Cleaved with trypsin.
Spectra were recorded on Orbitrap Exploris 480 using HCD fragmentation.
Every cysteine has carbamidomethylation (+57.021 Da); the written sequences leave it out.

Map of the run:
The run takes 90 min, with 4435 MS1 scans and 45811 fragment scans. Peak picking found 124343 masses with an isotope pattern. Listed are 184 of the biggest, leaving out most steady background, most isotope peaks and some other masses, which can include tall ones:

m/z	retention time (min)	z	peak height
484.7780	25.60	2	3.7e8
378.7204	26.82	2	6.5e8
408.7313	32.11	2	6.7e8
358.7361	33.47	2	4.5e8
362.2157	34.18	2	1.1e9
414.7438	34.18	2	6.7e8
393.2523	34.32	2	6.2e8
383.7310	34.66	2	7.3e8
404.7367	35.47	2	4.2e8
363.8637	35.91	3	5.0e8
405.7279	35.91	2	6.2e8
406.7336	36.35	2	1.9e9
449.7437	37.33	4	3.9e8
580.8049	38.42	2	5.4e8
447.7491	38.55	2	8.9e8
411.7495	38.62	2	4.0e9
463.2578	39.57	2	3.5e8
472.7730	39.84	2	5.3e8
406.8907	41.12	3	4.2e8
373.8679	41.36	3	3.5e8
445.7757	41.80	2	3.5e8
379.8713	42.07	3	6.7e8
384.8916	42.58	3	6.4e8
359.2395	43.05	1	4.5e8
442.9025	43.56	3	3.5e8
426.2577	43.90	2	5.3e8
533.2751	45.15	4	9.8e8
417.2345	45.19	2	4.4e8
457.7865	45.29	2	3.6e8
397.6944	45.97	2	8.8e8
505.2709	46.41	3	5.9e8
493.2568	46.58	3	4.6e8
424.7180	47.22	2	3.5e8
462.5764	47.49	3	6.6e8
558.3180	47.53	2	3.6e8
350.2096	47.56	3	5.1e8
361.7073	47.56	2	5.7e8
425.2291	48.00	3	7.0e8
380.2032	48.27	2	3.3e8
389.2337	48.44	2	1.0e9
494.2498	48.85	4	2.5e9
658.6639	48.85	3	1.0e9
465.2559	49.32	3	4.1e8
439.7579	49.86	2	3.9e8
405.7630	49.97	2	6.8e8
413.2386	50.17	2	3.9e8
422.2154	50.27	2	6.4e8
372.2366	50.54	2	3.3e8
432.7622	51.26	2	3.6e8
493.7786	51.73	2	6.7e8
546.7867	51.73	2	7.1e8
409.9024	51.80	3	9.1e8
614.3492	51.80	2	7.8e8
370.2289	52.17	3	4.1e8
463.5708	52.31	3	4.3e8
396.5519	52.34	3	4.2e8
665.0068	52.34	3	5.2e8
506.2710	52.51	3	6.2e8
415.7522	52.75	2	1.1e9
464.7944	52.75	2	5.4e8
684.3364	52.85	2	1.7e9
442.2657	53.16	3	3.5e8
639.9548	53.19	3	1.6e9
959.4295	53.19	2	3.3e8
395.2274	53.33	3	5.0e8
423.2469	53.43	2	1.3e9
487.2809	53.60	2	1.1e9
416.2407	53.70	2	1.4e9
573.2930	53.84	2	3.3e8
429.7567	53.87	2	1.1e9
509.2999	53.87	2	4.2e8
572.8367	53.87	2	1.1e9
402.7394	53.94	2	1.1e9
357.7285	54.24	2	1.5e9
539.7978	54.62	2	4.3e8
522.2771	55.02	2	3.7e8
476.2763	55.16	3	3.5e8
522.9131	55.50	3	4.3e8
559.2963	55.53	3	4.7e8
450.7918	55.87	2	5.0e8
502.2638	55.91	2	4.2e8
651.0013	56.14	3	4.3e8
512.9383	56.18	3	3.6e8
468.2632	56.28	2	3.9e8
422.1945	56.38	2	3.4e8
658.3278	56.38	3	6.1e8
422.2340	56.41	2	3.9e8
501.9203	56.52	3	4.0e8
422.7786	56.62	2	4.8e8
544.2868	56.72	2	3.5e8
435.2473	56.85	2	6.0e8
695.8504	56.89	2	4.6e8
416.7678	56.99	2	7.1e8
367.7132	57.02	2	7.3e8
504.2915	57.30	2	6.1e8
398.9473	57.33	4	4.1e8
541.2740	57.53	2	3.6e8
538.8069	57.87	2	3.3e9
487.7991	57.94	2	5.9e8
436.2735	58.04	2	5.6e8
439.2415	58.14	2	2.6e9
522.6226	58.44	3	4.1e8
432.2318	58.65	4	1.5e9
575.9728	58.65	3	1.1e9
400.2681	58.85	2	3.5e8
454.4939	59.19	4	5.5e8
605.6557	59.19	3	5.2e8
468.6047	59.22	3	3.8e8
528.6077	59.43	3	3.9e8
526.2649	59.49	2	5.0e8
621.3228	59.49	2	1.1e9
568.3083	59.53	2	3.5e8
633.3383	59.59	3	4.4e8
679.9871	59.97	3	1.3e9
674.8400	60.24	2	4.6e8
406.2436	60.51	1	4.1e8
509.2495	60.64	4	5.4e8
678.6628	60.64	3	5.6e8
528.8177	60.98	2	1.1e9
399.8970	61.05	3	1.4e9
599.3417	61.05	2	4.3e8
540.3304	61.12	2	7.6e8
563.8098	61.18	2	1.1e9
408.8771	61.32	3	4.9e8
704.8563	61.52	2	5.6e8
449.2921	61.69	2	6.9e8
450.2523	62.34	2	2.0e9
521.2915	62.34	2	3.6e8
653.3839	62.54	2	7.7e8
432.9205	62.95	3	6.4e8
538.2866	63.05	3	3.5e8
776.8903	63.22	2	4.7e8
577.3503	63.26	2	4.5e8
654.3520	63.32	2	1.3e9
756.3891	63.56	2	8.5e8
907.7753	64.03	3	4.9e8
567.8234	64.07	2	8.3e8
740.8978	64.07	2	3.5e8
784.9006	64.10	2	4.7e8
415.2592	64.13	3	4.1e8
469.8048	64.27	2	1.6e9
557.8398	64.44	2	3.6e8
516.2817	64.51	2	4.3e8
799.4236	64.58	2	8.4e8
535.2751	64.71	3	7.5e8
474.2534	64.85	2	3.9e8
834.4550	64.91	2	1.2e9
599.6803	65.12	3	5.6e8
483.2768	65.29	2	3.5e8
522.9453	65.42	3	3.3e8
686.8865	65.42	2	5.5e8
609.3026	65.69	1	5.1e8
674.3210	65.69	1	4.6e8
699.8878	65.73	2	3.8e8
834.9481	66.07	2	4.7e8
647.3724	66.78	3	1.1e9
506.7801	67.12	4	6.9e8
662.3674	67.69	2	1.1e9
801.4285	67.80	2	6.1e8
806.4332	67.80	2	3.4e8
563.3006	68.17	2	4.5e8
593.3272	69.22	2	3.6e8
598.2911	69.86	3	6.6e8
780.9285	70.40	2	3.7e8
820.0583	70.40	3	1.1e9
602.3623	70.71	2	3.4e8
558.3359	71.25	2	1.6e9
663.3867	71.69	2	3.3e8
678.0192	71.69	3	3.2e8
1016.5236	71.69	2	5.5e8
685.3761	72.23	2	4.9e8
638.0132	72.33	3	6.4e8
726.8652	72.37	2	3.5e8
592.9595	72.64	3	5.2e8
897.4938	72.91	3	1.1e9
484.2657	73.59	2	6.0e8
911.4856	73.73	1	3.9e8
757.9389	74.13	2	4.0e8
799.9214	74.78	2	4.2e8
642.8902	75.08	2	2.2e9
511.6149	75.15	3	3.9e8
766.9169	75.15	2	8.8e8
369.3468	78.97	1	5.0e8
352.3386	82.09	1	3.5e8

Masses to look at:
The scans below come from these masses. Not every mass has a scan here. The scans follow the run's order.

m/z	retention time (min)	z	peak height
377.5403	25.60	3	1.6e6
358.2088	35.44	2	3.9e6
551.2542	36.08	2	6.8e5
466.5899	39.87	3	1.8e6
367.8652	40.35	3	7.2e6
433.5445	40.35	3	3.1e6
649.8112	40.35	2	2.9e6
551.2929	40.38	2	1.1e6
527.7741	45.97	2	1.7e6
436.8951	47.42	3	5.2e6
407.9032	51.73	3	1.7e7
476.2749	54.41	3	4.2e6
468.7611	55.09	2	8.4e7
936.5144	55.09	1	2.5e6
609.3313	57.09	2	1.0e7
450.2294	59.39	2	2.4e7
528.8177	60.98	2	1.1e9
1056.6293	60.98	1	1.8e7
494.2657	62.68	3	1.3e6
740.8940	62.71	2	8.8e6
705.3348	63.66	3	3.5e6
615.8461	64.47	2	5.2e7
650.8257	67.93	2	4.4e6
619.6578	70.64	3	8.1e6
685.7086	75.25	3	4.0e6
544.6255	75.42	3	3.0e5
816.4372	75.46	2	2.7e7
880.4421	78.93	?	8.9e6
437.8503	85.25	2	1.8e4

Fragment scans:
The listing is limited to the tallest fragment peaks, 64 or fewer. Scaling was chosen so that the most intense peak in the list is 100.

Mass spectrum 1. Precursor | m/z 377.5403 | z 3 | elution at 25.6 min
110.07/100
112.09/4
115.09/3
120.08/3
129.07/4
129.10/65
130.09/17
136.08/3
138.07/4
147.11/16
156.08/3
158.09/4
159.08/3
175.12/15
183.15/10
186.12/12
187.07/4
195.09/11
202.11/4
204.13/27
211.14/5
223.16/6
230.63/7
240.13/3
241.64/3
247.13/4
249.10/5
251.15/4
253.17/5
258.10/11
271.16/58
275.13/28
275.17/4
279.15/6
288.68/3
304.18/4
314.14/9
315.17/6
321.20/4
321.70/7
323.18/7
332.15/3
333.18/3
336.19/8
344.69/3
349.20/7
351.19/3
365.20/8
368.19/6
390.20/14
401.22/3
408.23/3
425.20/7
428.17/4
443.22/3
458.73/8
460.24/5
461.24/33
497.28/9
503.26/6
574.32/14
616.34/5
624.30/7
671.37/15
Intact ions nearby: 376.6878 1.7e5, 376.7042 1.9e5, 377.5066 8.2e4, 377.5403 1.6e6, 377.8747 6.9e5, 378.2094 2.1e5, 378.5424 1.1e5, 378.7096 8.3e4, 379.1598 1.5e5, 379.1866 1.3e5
Sequence: HHGKPLAGEGK 99%
Peak annotations: {"immonium H": 110.07, "AG internal": 129.07, "y1-H2O": 129.10, "y1-NH3": 130.09, "b2^2": 138.07, "y1": 147.11, "GE-CO internal": 159.08, "PL-CO internal": 183.15, "y2-H2O": 186.12, "GE internal": 187.07, "HG internal": 195.09, "y2": 204.13, "PL internal": 211.14, "b4^2": 230.63, "a2": 247.13, "b2": 275.13, "b5^2": 279.15, "b3-H2O": 314.14, "y3-H2O": 315.17, "HGK internal": 323.18, "b3": 332.15, "y3": 333.18, "y7^2": 336.19, "y4": 390.20, "b4": 460.24, "y5": 461.24, "y10^2": 497.28, "y6": 574.32, "y7": 671.37}

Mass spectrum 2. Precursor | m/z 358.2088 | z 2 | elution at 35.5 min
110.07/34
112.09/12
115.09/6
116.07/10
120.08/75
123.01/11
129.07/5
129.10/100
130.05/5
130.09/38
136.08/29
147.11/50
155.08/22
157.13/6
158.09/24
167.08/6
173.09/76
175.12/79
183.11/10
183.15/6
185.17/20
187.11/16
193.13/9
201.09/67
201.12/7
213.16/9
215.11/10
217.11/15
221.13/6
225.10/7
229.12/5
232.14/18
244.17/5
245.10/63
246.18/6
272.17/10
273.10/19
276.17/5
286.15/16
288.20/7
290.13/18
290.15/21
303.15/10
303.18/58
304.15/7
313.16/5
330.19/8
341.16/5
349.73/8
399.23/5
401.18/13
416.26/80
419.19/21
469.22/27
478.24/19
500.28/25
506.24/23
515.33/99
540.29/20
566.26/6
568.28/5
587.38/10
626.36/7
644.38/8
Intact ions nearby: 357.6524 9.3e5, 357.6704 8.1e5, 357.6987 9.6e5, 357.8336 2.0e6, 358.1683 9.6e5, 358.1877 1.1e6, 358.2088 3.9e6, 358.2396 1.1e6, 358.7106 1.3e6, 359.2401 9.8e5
Sequence: AEVIAGR 99%
Peak annotations: {"immonium R-NH3": 112.09, "y1-NH3": 158.09, "a2": 173.09, "y1": 175.12, "b2": 201.09, "y2-NH3": 215.11, "y2": 232.14, "y3-NH3": 286.15, "y3": 303.18, "y4-NH3": 399.23, "y4": 416.26, "y5": 515.33, "y6-H2O": 626.36, "y6": 644.38}

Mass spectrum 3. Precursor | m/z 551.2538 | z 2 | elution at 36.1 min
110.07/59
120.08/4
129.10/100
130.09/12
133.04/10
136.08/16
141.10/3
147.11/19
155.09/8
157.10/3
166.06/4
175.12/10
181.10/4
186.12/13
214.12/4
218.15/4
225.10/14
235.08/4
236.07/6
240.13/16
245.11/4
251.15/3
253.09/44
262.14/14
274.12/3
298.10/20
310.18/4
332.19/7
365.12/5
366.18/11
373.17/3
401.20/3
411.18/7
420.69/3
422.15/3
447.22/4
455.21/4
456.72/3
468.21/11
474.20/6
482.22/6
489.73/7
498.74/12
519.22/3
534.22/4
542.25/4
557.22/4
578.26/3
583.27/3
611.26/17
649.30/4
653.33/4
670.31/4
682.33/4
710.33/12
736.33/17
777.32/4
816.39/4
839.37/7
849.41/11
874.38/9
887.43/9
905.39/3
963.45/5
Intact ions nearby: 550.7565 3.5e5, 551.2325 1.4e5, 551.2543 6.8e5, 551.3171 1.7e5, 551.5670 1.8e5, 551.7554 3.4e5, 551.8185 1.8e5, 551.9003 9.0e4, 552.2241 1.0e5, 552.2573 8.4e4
Sequence: DHLSAMDNAK 99%
Peak annotations: {"immonium H": 110.07, "y1-H2O": 129.10, "y1-NH3": 130.09, "y1": 147.11, "y2": 218.15, "a2": 225.10, "b2-H2O": 235.08, "b2": 253.09, "y3": 332.19, "b3": 366.18, "y4": 447.22, "prec-H2O^2": 542.25, "y5": 578.26, "y6": 649.30, "y7": 736.33, "y8": 849.41}

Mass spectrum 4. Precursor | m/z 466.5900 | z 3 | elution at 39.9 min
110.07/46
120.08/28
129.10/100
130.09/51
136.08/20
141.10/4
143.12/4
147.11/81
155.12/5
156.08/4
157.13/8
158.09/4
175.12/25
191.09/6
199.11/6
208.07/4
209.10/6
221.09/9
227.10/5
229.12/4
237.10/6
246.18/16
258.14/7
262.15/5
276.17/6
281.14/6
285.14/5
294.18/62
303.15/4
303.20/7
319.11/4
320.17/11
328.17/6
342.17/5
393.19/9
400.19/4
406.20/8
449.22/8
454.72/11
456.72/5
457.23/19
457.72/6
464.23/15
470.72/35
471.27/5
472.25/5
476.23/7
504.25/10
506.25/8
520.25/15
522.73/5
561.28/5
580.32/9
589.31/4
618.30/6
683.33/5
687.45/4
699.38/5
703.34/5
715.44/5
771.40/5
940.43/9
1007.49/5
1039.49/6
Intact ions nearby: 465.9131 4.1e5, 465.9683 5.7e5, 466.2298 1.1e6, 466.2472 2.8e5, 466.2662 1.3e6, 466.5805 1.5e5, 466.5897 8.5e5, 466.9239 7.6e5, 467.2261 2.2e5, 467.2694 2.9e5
Sequence: YRHPEQEVLVK 99%
Peak annotations: {"immonium H": 110.07, "y1-H2O": 129.10, "y1-NH3": 130.09, "immonium Y": 136.08, "y1": 147.11, "PE-CO internal": 199.11, "PE internal": 227.10, "b3^2": 229.12, "y2": 246.18, "b2-NH3": 303.15, "b2": 320.17, "b5^2": 342.17, "b6^2": 406.20, "b3": 457.23, "b7^2": 470.72, "y8^2": 471.27, "b8^2": 520.25, "b5": 683.33, "prec^2": 699.38, "y6": 715.44, "b7": 940.43, "b8": 1039.49}

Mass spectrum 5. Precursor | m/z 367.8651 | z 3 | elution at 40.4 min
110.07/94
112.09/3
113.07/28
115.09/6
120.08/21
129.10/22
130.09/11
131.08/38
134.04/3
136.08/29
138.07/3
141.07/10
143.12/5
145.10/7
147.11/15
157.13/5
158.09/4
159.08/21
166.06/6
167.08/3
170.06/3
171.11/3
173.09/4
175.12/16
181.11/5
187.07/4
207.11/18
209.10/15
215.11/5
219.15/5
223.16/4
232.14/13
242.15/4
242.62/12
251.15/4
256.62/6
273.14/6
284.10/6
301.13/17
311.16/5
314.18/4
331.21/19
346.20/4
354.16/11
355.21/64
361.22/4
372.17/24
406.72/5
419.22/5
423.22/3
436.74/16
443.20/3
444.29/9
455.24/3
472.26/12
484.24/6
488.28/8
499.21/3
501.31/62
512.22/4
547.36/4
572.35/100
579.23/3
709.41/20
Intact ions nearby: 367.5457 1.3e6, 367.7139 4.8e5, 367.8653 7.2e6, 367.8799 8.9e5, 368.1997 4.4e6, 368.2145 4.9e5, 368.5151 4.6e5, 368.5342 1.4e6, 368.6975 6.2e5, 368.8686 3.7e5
Sequence: GTAYHAGLVGR 99%
Peak annotations: {"immonium H": 110.07, "immonium R-NH3": 112.09, "a2": 131.08, "immonium Y": 136.08, "b2-H2O": 141.07, "GL-CO internal": 143.12, "TA-CO internal": 145.10, "y1-NH3": 158.09, "b2": 159.08, "GL internal": 171.11, "TA internal": 173.09, "y1": 175.12, "HA-CO internal": 181.11, "HA internal": 209.10, "y2-NH3": 215.11, "y2": 232.14, "AGL internal": 242.15, "b5-H2O^2": 256.62, "YH-CO internal": 273.14, "YH internal": 301.13, "y3-NH3": 314.18, "y3": 331.21, "y7^2": 355.21, "AYH internal": 372.17, "y8^2": 436.74, "AYHA internal": 443.20, "y4": 444.29, "y9^2": 472.26, "y5": 501.31, "b5-H2O": 512.22, "y6": 572.35, "y7": 709.41}

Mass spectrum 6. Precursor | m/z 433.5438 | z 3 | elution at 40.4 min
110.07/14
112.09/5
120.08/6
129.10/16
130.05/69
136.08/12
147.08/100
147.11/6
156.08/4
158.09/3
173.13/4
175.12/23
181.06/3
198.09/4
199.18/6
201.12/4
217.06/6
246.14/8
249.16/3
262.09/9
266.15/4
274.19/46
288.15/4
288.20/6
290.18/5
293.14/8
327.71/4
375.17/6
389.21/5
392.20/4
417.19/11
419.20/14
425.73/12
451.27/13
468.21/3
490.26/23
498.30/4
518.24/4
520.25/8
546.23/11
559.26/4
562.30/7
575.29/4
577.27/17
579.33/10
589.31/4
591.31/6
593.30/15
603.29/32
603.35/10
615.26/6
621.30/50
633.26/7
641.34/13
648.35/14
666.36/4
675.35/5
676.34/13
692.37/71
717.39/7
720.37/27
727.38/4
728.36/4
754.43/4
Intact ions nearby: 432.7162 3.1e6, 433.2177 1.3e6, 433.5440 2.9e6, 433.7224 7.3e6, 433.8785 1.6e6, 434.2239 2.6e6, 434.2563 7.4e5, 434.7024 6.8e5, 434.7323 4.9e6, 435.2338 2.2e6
Sequence: RMEESSQYLR 99%
Peak annotations: {"immonium R-NH3": 112.09, "immonium Y": 136.08, "y1-NH3": 158.09, "y1": 175.12, "b2": 288.15, "y2": 288.20, "b3": 417.19, "y3": 451.27, "a4": 518.24, "b4": 546.23, "y4-NH3": 562.30, "y4": 579.33, "b5-H2O": 615.26, "b5": 633.26, "y5-H2O": 648.35, "y5": 666.36}

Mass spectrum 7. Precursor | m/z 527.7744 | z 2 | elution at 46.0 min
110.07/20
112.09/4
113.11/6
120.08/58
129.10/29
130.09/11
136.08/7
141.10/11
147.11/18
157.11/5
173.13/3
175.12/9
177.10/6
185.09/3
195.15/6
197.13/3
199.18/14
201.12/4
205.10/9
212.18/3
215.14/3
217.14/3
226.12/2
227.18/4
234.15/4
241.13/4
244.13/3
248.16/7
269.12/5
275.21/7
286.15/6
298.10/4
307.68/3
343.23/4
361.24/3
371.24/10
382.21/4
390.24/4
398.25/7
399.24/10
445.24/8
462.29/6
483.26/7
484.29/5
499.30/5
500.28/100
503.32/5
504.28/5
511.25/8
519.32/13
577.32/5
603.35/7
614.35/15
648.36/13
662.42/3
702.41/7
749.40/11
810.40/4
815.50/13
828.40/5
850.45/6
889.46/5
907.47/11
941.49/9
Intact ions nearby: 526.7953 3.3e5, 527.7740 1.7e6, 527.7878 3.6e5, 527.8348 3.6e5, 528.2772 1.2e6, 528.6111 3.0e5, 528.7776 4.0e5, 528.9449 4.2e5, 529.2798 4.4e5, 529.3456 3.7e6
Sequence: FGTTADTLTK 99%
Peak annotations: {"immonium F": 120.08, "y1-H2O": 129.10, "y1-NH3": 130.09, "y1": 147.11, "a2": 177.10, "b2": 205.10, "y2": 248.16, "y3-H2O": 343.23, "y3": 361.24, "y9-H2O^2": 445.24, "y4": 462.29, "y5": 577.32, "y6": 648.36, "y7": 749.40, "y8": 850.45, "y9-H2O": 889.46, "y9": 907.47}

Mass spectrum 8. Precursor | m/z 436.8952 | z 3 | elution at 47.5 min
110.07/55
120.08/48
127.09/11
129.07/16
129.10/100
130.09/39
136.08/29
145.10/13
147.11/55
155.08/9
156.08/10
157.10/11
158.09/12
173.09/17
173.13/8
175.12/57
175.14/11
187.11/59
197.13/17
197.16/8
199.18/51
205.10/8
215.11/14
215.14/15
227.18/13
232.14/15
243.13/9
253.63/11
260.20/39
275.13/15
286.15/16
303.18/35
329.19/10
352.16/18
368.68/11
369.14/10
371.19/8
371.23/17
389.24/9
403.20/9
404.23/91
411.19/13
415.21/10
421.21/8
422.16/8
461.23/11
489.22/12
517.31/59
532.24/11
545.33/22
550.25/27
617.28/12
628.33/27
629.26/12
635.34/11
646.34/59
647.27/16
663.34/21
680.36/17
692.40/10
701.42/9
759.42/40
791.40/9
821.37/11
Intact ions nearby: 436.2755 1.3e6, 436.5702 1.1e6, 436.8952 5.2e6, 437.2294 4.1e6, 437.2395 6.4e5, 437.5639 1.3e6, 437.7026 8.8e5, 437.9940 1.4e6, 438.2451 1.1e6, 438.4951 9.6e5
Sequence: DVHHQFGVELK 99%
Peak annotations: {"immonium H": 110.07, "immonium F": 120.08, "y1-H2O": 129.10, "y1-NH3": 130.09, "y1": 147.11, "a2": 187.11, "y2": 260.20, "b3": 352.16, "y3-H2O": 371.23, "y3": 389.24, "b7^2": 411.19, "a4": 461.23, "b4": 489.22, "y5": 545.33, "HHQF internal": 550.25, "b5": 617.28, "y6": 692.40, "b7": 821.37}

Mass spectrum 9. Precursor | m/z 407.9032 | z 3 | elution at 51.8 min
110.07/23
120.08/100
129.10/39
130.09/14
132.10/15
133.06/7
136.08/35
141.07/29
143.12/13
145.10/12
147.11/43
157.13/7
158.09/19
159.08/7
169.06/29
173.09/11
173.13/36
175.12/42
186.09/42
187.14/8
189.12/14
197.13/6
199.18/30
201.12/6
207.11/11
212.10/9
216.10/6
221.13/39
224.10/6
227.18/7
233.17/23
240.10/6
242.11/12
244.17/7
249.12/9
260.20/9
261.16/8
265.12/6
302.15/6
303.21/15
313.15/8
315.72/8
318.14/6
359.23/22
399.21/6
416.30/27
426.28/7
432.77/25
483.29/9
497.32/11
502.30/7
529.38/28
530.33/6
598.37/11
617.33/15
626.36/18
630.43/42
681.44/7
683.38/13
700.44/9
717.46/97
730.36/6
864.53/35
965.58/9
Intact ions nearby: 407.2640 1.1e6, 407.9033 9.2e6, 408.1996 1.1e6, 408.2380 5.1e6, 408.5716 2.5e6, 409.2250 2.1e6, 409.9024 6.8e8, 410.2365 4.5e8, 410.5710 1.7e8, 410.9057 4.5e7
Sequence: ANATFSTLIKR 99%
Peak annotations: {"immonium F": 120.08, "AT-CO internal": 145.10, "a2": 158.09, "b2-NH3": 169.06, "AT internal": 173.09, "y1": 175.12, "b2": 186.09, "LI-CO internal": 199.18, "TF-CO internal": 221.13, "LI internal": 227.18, "b3-NH3": 240.10, "TF internal": 249.12, "y2": 303.21, "y5^2": 315.72, "y6^2": 359.23, "y3": 416.30, "y7^2": 432.77, "y8^2": 483.29, "y4": 529.38, "y5": 630.43, "y6-NH3": 700.44, "y6": 717.46, "y7": 864.53, "y8": 965.58}

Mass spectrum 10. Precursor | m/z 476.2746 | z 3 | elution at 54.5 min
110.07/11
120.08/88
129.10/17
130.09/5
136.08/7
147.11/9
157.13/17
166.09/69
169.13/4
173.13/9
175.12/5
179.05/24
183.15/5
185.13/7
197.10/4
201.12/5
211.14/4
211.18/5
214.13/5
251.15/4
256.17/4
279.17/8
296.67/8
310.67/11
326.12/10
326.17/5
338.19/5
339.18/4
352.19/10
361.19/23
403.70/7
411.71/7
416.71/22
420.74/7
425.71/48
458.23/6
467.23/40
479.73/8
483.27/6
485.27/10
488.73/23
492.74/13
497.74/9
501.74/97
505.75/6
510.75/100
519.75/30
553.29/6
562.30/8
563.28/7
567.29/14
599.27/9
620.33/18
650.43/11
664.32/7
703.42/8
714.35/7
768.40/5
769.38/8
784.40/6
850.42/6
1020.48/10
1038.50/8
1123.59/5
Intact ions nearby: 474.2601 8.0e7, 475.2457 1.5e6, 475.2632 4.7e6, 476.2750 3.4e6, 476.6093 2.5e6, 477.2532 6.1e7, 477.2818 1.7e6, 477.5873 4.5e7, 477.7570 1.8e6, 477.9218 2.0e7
Sequence: KQTLIINMPGSPK 60%; alternatively something else 40%
Peak annotations: {"b2-H2O^2": 120.08, "y1-H2O": 129.10, "y1-NH3": 130.09, "y1": 147.11, "y5": 485.27}

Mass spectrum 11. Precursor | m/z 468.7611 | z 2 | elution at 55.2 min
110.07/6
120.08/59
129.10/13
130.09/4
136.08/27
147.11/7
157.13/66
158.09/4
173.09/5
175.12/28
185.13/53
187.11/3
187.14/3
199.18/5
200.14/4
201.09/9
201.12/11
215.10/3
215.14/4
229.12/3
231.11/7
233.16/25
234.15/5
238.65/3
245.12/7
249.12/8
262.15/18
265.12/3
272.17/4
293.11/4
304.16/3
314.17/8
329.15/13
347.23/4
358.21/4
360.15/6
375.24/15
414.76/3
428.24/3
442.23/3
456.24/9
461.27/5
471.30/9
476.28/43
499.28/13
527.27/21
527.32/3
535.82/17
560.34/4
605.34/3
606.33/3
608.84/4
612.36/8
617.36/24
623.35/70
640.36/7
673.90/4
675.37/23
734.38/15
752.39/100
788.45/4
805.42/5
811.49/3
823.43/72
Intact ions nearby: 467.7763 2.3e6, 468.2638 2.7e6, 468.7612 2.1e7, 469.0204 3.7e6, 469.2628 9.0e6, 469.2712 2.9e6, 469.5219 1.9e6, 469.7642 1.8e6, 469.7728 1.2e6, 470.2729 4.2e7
Sequence: LAEFTLSR 99%
Peak annotations: {"immonium F": 120.08, "a2": 157.13, "y1-NH3": 158.09, "AE-CO internal": 173.09, "y1": 175.12, "b2": 185.13, "TL-CO internal": 187.14, "AE internal": 201.09, "LS internal": 201.12, "TL internal": 215.14, "FT-H2O internal": 231.11, "y4^2": 238.65, "y2-NH3": 245.12, "FT internal": 249.12, "y2": 262.15, "b3": 314.17, "y3-NH3": 358.21, "y3": 375.24, "y4": 476.28, "y5-H2O": 605.34, "y5": 623.35, "b6": 675.37, "y6-H2O": 734.38, "y6": 752.39, "y7-H2O": 805.42, "y7": 823.43}

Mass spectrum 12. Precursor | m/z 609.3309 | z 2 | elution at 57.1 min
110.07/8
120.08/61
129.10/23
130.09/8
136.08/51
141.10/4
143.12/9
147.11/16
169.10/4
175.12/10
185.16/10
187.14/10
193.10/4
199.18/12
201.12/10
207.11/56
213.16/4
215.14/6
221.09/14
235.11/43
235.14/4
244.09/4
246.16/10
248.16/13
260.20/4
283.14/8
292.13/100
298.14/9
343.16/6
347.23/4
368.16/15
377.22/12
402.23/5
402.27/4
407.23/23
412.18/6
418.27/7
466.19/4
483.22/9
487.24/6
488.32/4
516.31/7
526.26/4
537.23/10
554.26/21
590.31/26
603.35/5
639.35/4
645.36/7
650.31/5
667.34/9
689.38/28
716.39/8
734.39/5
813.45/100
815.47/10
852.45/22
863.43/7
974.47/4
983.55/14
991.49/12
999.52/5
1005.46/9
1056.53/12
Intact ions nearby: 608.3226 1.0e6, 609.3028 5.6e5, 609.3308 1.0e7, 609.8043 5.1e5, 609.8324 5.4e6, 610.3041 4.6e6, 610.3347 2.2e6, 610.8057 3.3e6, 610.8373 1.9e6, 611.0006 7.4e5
Sequence: SFGLPAENAAIK 99%
Peak annotations: {"immonium F": 120.08, "y1-H2O": 129.10, "y1-NH3": 130.09, "PA-CO internal": 141.10, "y1": 147.11, "PA internal": 169.10, "a2": 207.11, "b2": 235.11, "EN internal": 244.09, "y2": 260.20, "b3": 292.13, "PAE internal": 298.14, "y4": 402.27, "y8^2": 407.23, "PAEN internal": 412.18, "PAENA internal": 483.22, "y5": 516.31, "PAENAA internal": 554.26, "y6": 645.36, "y7": 716.39, "y8": 813.45, "y10": 983.55}

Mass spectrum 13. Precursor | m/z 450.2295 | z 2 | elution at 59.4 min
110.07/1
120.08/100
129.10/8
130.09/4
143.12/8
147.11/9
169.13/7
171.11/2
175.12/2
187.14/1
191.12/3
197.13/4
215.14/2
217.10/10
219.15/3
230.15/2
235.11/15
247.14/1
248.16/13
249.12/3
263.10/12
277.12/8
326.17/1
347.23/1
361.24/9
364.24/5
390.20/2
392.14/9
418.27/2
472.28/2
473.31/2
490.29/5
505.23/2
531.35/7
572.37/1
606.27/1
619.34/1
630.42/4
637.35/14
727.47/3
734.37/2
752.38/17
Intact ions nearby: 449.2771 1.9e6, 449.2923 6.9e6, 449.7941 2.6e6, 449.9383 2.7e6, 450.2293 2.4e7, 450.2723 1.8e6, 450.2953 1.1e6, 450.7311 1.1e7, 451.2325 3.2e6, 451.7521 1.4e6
Sequence: FDFELTK 99%
Peak annotations: {"immonium F": 120.08, "y1-H2O": 129.10, "y1-NH3": 130.09, "y1": 147.11, "LT-CO internal": 187.14, "LT-H2O internal": 197.13, "LT internal": 215.14, "y2-H2O": 230.15, "a2": 235.11, "y2": 248.16, "FE-CO internal": 249.12, "b2": 263.10, "FE internal": 277.12, "y3": 361.24, "FEL internal": 390.20, "DFE internal": 392.14, "y4-H2O": 472.28, "y4": 490.29, "DFEL internal": 505.23, "y5-H2O": 619.34, "y5": 637.35, "y6-H2O": 734.37, "y6": 752.38}

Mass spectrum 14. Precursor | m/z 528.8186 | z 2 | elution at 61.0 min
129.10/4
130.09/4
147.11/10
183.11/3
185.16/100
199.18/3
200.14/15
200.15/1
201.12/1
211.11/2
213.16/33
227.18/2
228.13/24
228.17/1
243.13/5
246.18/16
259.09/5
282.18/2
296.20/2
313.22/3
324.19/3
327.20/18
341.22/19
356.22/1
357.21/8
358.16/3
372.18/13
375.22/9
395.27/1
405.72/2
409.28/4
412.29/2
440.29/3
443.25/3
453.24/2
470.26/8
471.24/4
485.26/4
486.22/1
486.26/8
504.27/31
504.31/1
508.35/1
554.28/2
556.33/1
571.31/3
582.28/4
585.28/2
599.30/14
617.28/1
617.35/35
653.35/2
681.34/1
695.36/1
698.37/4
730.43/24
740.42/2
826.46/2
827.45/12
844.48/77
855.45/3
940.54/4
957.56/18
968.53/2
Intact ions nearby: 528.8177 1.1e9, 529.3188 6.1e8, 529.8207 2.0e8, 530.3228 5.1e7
Sequence: VLNLIEEVK 99%
Peak annotations: {"y1-H2O": 129.10, "y1-NH3": 130.09, "y1": 147.11, "a2": 185.16, "LI-CO internal": 199.18, "LN-CO internal": 200.14, "b2": 213.16, "LI internal": 227.18, "LN internal": 228.13, "y2-H2O": 228.17, "IE internal": 243.13, "y2": 246.18, "EE internal": 259.09, "b3": 327.20, "LNL internal": 341.22, "LIE internal": 356.22, "y3-H2O": 357.21, "EEV internal": 358.16, "IEE internal": 372.18, "y3": 375.22, "a4": 412.29, "b4": 440.29, "NLIE internal": 470.26, "IEEV internal": 471.24, "LIEE internal": 485.26, "y4-H2O": 486.26, "y4": 504.27, "y5": 617.35, "y6": 730.43, "y7-H2O": 826.46, "y7-NH3": 827.45, "y7": 844.48, "y8-NH3": 940.54, "y8": 957.56}

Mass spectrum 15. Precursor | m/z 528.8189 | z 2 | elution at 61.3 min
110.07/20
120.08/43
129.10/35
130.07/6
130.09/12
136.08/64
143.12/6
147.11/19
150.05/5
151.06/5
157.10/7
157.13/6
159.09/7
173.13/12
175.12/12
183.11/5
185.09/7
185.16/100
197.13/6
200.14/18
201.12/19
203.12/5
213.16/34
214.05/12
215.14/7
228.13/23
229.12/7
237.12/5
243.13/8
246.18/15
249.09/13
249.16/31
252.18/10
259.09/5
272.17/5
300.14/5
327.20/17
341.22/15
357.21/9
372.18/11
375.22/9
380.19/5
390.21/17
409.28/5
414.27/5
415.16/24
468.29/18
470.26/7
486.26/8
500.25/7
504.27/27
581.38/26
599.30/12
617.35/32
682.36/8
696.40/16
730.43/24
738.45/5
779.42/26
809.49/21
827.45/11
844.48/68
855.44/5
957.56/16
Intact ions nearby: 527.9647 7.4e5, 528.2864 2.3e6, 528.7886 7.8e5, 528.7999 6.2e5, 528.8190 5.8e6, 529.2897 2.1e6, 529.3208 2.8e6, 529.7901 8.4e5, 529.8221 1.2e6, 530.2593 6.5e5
The same precursor as scan 14 and at about the same time. Shared peaks include that scan's y1, y2, y3, y4, y5, y6, y7 and y8.
Sequence: VLNLIEEVK 99%
Peak annotations: {"y1-H2O": 129.10, "y1-NH3": 130.09, "y1": 147.11, "a2": 185.16, "b2": 213.16, "y2": 246.18, "b3": 327.20, "LNL internal": 341.22, "y3-H2O": 357.21, "IEE internal": 372.18, "y3": 375.22, "NLIE internal": 470.26, "y4-H2O": 486.26, "y4": 504.27, "y5": 617.35, "y6": 730.43, "y7-NH3": 827.45, "y7": 844.48, "y8": 957.56}

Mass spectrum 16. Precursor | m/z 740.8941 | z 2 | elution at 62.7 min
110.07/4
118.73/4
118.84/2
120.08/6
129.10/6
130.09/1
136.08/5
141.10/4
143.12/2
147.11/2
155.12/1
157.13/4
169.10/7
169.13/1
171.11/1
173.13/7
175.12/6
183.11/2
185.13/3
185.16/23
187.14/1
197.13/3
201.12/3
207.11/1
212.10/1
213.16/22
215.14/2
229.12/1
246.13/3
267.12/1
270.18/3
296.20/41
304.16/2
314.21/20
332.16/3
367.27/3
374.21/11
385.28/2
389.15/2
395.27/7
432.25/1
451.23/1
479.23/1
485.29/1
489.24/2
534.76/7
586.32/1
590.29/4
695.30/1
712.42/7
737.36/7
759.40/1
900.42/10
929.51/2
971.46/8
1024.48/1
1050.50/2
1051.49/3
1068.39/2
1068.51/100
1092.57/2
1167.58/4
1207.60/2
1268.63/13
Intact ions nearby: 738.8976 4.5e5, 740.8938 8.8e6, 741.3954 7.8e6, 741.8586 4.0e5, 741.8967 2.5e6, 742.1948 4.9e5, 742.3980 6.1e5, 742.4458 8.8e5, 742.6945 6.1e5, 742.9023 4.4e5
Sequence: VITVPAYFTDAQR 99%
Peak annotations: {"immonium F": 120.08, "immonium Y": 136.08, "PA-CO internal": 141.10, "PA internal": 169.10, "VP-CO internal": 169.13, "TV-CO internal": 173.13, "y1": 175.12, "TV-H2O internal": 183.11, "a2": 185.16, "IT-CO internal": 187.14, "VP internal": 197.13, "TV internal": 201.12, "b2": 213.16, "IT internal": 215.14, "b3-H2O": 296.20, "b3": 314.21, "PAY internal": 332.16, "y3": 374.21, "b4-H2O": 395.27, "PAYF internal": 479.23, "y4": 489.24, "y9^2": 534.76, "y5": 590.29, "PAYFTD internal": 695.30, "y6": 737.36, "y7": 900.42, "y8": 971.46, "y9-H2O": 1050.50, "y9-NH3": 1051.49, "y9": 1068.51, "y10": 1167.58, "y11": 1268.63}

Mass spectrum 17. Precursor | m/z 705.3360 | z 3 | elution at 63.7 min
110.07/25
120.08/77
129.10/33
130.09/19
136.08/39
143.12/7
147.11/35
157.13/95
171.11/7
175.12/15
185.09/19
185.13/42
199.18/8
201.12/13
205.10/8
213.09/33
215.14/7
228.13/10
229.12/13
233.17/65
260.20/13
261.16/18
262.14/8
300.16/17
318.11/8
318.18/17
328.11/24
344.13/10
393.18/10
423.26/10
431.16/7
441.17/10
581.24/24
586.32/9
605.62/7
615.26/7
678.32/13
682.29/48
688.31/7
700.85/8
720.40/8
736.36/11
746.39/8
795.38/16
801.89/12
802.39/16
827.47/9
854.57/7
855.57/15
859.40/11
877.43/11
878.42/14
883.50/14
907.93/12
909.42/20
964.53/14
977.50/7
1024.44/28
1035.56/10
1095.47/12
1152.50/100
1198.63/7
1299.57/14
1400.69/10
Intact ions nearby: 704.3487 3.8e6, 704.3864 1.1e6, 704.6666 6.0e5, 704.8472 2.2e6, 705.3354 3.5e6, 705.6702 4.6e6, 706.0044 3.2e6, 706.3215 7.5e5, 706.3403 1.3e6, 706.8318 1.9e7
Sequence: ALDPDMASDYAHQLYYIK 99%
Peak annotations: {"immonium H": 110.07, "y1-H2O": 129.10, "y1-NH3": 130.09, "immonium Y": 136.08, "y1": 147.11, "a2": 157.13, "b2": 185.13, "y2": 260.20, "b3": 300.16, "DMA internal": 318.11, "DPD internal": 328.11, "PDM internal": 344.13, "y3": 423.26, "y4": 586.32, "y15^3": 605.62, "y11^2": 700.85, "y12^2": 736.36, "y13^2": 801.89, "y13^2+i": 802.39, "y6": 827.47, "y14^2": 859.40, "y15^2": 907.93, "y7": 964.53, "y8": 1035.56, "y9": 1198.63, "y11": 1400.69}

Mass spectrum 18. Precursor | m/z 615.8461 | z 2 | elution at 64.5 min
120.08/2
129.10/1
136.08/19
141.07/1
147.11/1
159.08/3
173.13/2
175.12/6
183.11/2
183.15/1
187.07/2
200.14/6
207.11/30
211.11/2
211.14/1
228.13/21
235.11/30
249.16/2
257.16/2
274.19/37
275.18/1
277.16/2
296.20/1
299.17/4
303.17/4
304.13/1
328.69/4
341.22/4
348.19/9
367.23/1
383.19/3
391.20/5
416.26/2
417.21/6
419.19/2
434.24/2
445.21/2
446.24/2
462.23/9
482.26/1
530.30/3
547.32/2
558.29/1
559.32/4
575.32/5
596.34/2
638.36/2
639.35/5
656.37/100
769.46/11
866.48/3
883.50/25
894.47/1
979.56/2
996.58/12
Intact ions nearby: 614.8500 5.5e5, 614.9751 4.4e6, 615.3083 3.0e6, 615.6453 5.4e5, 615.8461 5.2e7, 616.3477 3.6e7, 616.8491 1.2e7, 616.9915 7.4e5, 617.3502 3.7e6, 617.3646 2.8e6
Sequence: AYLNIPLGDVR 70%; alternatively AYLNLPLGDVR 30%
Leucine and isoleucine cannot be told apart here.
Peak annotations under the best match: {"immonium Y": 136.08, "y1": 175.12, "IP-CO internal": 183.15, "LN-CO internal": 200.14, "a2": 207.11, "IP internal": 211.14, "LN internal": 228.13, "b2": 235.11, "YL-CO internal": 249.16, "y2-NH3": 257.16, "y2": 274.19, "YL internal": 277.16, "y6^2": 328.69, "LNI internal": 341.22, "b3": 348.19, "PLGD internal": 383.19, "YLN internal": 391.20, "a4": 434.24, "b4-NH3": 445.21, "y4": 446.24, "b4": 462.23, "PLGDV internal": 482.26, "a5": 547.32, "b5-NH3": 558.29, "y5": 559.32, "b5": 575.32, "y6-H2O": 638.36, "y6-NH3": 639.35, "y6": 656.37, "y7": 769.46, "y8-NH3": 866.48, "y8": 883.50, "y9-NH3": 979.56, "y9": 996.58}

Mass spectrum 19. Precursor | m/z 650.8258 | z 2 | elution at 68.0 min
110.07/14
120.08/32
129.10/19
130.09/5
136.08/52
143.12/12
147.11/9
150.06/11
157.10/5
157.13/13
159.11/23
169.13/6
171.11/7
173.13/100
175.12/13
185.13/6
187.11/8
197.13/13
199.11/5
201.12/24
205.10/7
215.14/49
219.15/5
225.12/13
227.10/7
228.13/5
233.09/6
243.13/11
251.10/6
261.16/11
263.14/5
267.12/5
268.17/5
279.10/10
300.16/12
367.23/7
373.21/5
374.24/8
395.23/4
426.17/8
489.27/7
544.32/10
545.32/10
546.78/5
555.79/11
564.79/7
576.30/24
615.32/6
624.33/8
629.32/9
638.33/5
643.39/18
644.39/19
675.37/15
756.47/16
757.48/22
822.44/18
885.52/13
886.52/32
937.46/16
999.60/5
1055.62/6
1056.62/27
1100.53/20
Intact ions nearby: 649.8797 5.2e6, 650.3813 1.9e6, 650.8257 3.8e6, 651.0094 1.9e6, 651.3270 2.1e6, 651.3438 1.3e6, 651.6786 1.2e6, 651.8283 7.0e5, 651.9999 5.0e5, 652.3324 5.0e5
Sequence: SIYDFVSDLNK 99%
Peak annotations: {"immonium F": 120.08, "y1-H2O": 129.10, "y1-NH3": 130.09, "immonium Y": 136.08, "y1": 147.11, "a2": 173.13, "b2": 201.12, "y2": 261.16, "y3": 374.24, "YDF internal": 426.17, "y4": 489.27, "y5": 576.30, "y6": 675.37, "y7": 822.44, "y8": 937.46, "y9": 1100.53}
Probably co-isolated: ELGLEIVQQLR, 2+, precursor 649.38. Ions: y1 175.12, b2 243.13, b3 300.16, y4 544.32, y5 643.39, y6 756.47, y7 885.52, y9 1055.62

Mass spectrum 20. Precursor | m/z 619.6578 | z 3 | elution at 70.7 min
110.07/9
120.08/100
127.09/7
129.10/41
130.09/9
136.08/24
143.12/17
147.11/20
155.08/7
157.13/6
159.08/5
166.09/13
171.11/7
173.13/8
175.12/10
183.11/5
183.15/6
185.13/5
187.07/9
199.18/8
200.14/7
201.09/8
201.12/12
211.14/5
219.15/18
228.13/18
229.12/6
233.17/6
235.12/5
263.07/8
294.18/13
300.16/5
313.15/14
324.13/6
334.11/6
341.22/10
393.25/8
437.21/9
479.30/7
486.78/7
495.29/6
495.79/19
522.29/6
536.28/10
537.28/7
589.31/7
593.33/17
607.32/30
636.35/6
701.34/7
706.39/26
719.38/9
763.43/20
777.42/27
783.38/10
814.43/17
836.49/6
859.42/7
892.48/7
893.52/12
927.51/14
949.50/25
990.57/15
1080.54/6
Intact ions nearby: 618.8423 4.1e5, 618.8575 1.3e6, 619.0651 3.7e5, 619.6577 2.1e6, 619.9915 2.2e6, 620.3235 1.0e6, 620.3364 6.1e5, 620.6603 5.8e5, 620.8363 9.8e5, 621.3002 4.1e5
Sequence: EHGIVAVAMGEGIAEVFK 99%
Peak annotations: {"immonium H": 110.07, "immonium F": 120.08, "y1-H2O": 129.10, "y1-NH3": 130.09, "GI-CO internal": 143.12, "y1": 147.11, "IA-CO internal": 157.13, "GE-CO internal": 159.08, "GI internal": 171.11, "IA internal": 185.13, "GE internal": 187.07, "AE internal": 201.09, "EV-CO internal": 201.12, "EV internal": 229.12, "y2": 294.18, "EGI internal": 300.16, "b3": 324.13, "GIVA internal": 341.22, "y3": 393.25, "b4": 437.21, "y4": 522.29, "b5": 536.28, "b6-H2O": 589.31, "y5": 593.33, "b6": 607.32, "b7": 706.39, "y7": 763.43, "b8": 777.42, "y8": 892.48, "y9": 949.50, "y10": 1080.54}

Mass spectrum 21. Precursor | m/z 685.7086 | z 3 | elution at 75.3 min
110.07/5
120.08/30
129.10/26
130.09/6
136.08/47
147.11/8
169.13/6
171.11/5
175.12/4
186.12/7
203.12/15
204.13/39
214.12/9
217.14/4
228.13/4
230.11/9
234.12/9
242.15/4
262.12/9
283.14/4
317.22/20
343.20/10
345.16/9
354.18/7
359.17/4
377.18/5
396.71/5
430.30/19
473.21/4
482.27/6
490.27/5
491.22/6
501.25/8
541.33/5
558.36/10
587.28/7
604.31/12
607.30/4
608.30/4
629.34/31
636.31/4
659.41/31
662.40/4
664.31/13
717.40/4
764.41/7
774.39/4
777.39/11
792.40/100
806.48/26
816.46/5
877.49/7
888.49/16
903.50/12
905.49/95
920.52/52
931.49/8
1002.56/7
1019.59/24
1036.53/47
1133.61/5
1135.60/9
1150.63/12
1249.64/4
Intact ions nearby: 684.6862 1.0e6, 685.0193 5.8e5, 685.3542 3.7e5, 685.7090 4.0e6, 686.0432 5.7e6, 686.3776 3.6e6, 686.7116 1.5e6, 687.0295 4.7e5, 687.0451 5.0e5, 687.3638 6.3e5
Sequence: KPQGAFYIMVNFTQLLGK 99%
Peak annotations: {"immonium F": 120.08, "y1-H2O": 129.10, "y1-NH3": 130.09, "immonium Y": 136.08, "y1": 147.11, "LG internal": 171.11, "y2-H2O": 186.12, "y2": 204.13, "VN internal": 214.12, "TQ internal": 230.11, "NF-CO internal": 234.12, "QL internal": 242.15, "NF internal": 262.12, "PQG internal": 283.14, "y3": 317.22, "TQL internal": 343.20, "MVN internal": 345.16, "PQGA internal": 354.18, "FTQ-H2O internal": 359.17, "FTQ internal": 377.18, "b7^2": 396.71, "y4": 430.30, "b5": 482.27, "FTQL internal": 490.27, "NFTQ internal": 491.22, "PQGAF internal": 501.25, "y5-NH3": 541.33, "y5": 558.36, "b6": 629.34, "y6": 659.41, "PQGAFY internal": 664.31, "a7": 764.41, "b7-H2O": 774.39, "b7": 792.40, "y7": 806.48, "a8": 877.49, "y8-NH3": 903.50, "b8": 905.49, "y8": 920.52, "y9-NH3": 1002.56, "y9": 1019.59, "b9": 1036.53, "y10-NH3": 1133.61, "b10": 1135.60, "y10": 1150.63, "b11": 1249.64}

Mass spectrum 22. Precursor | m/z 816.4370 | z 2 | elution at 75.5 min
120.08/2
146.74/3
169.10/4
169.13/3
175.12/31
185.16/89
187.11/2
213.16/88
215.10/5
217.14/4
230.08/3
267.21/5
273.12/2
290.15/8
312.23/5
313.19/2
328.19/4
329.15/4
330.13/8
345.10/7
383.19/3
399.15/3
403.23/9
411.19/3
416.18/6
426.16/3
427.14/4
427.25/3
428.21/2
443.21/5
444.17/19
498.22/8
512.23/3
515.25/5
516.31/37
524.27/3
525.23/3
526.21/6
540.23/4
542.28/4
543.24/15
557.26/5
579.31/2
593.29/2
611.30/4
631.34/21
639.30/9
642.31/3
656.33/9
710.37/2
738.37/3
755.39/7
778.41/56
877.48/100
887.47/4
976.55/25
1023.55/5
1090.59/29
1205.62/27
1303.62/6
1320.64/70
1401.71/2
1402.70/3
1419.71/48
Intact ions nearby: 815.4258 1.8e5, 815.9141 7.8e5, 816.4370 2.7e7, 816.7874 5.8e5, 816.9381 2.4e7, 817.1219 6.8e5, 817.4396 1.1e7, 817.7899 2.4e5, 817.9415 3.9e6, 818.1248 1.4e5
Sequence: VLVDDNVVFDLLDR 99%
Peak annotations: {"immonium F": 120.08, "y1": 175.12, "a2": 185.16, "VD-CO internal": 187.11, "b2": 213.16, "VD internal": 215.10, "DN internal": 230.08, "y2-NH3": 273.12, "y2": 290.15, "b3": 312.23, "NVV internal": 313.19, "LVD internal": 328.19, "DNV internal": 329.15, "VDD internal": 330.13, "DDN internal": 345.10, "y3": 403.23, "b4": 427.25, "DNVV internal": 428.21, "LVDD internal": 443.21, "VDDN internal": 444.17, "y4": 516.31, "b5-H2O": 524.27, "b5": 542.28, "y5": 631.34, "b6-NH3": 639.30, "b6": 656.33, "b7-NH3": 738.37, "b7": 755.39, "y6": 778.41, "y7": 877.48, "y8": 976.55, "y9": 1090.59, "y10": 1205.62, "y11-NH3": 1303.62, "y11": 1320.64, "y12-H2O": 1401.71, "y12-NH3": 1402.70, "y12": 1419.71}

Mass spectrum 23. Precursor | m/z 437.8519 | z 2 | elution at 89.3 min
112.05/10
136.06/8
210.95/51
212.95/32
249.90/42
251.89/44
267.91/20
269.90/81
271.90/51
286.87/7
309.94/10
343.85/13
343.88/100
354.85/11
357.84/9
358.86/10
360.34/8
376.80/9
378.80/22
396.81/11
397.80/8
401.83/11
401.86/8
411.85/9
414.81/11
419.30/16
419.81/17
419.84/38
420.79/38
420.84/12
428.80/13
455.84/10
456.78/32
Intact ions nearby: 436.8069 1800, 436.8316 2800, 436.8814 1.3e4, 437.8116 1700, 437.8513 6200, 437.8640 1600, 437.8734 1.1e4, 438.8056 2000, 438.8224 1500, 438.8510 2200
Sequence: none found

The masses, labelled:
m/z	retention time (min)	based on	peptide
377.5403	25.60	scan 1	HHGKPLAGEGK
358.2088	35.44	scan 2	AEVIAGR
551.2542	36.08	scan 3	DHLSAMDNAK
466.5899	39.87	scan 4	YRHPEQEVLVK
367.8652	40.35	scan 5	GTAYHAGLVGR
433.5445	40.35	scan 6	RMEESSQYLR
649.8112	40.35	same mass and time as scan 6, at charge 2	RMEESSQYLR
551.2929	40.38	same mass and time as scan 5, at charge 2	GTAYHAGLVGR
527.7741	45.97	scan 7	FGTTADTLTK
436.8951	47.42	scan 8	DVHHQFGVELK
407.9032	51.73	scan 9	ANATFSTLIKR
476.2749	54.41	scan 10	KQTLIINMPGSPK (uncertain)
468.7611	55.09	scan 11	LAEFTLSR
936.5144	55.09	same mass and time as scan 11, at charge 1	LAEFTLSR
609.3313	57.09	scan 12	SFGLPAENAAIK
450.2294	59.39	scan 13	FDFELTK
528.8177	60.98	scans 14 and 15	VLNLIEEVK
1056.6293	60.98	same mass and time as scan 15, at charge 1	VLNLIEEVK
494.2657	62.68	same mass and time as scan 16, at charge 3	VITVPAYFTDAQR
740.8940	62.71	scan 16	VITVPAYFTDAQR
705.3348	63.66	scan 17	ALDPDMASDYAHQLYYIK
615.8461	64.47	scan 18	AYLNIPLGDVR (I or L uncertain)
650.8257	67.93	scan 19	SIYDFVSDLNK
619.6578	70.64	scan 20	EHGIVAVAMGEGIAEVFK
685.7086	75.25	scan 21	KPQGAFYIMVNFTQLLGK
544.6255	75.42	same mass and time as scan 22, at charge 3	VLVDDNVVFDLLDR
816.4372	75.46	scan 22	VLVDDNVVFDLLDR
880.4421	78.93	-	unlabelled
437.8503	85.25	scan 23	unlabelled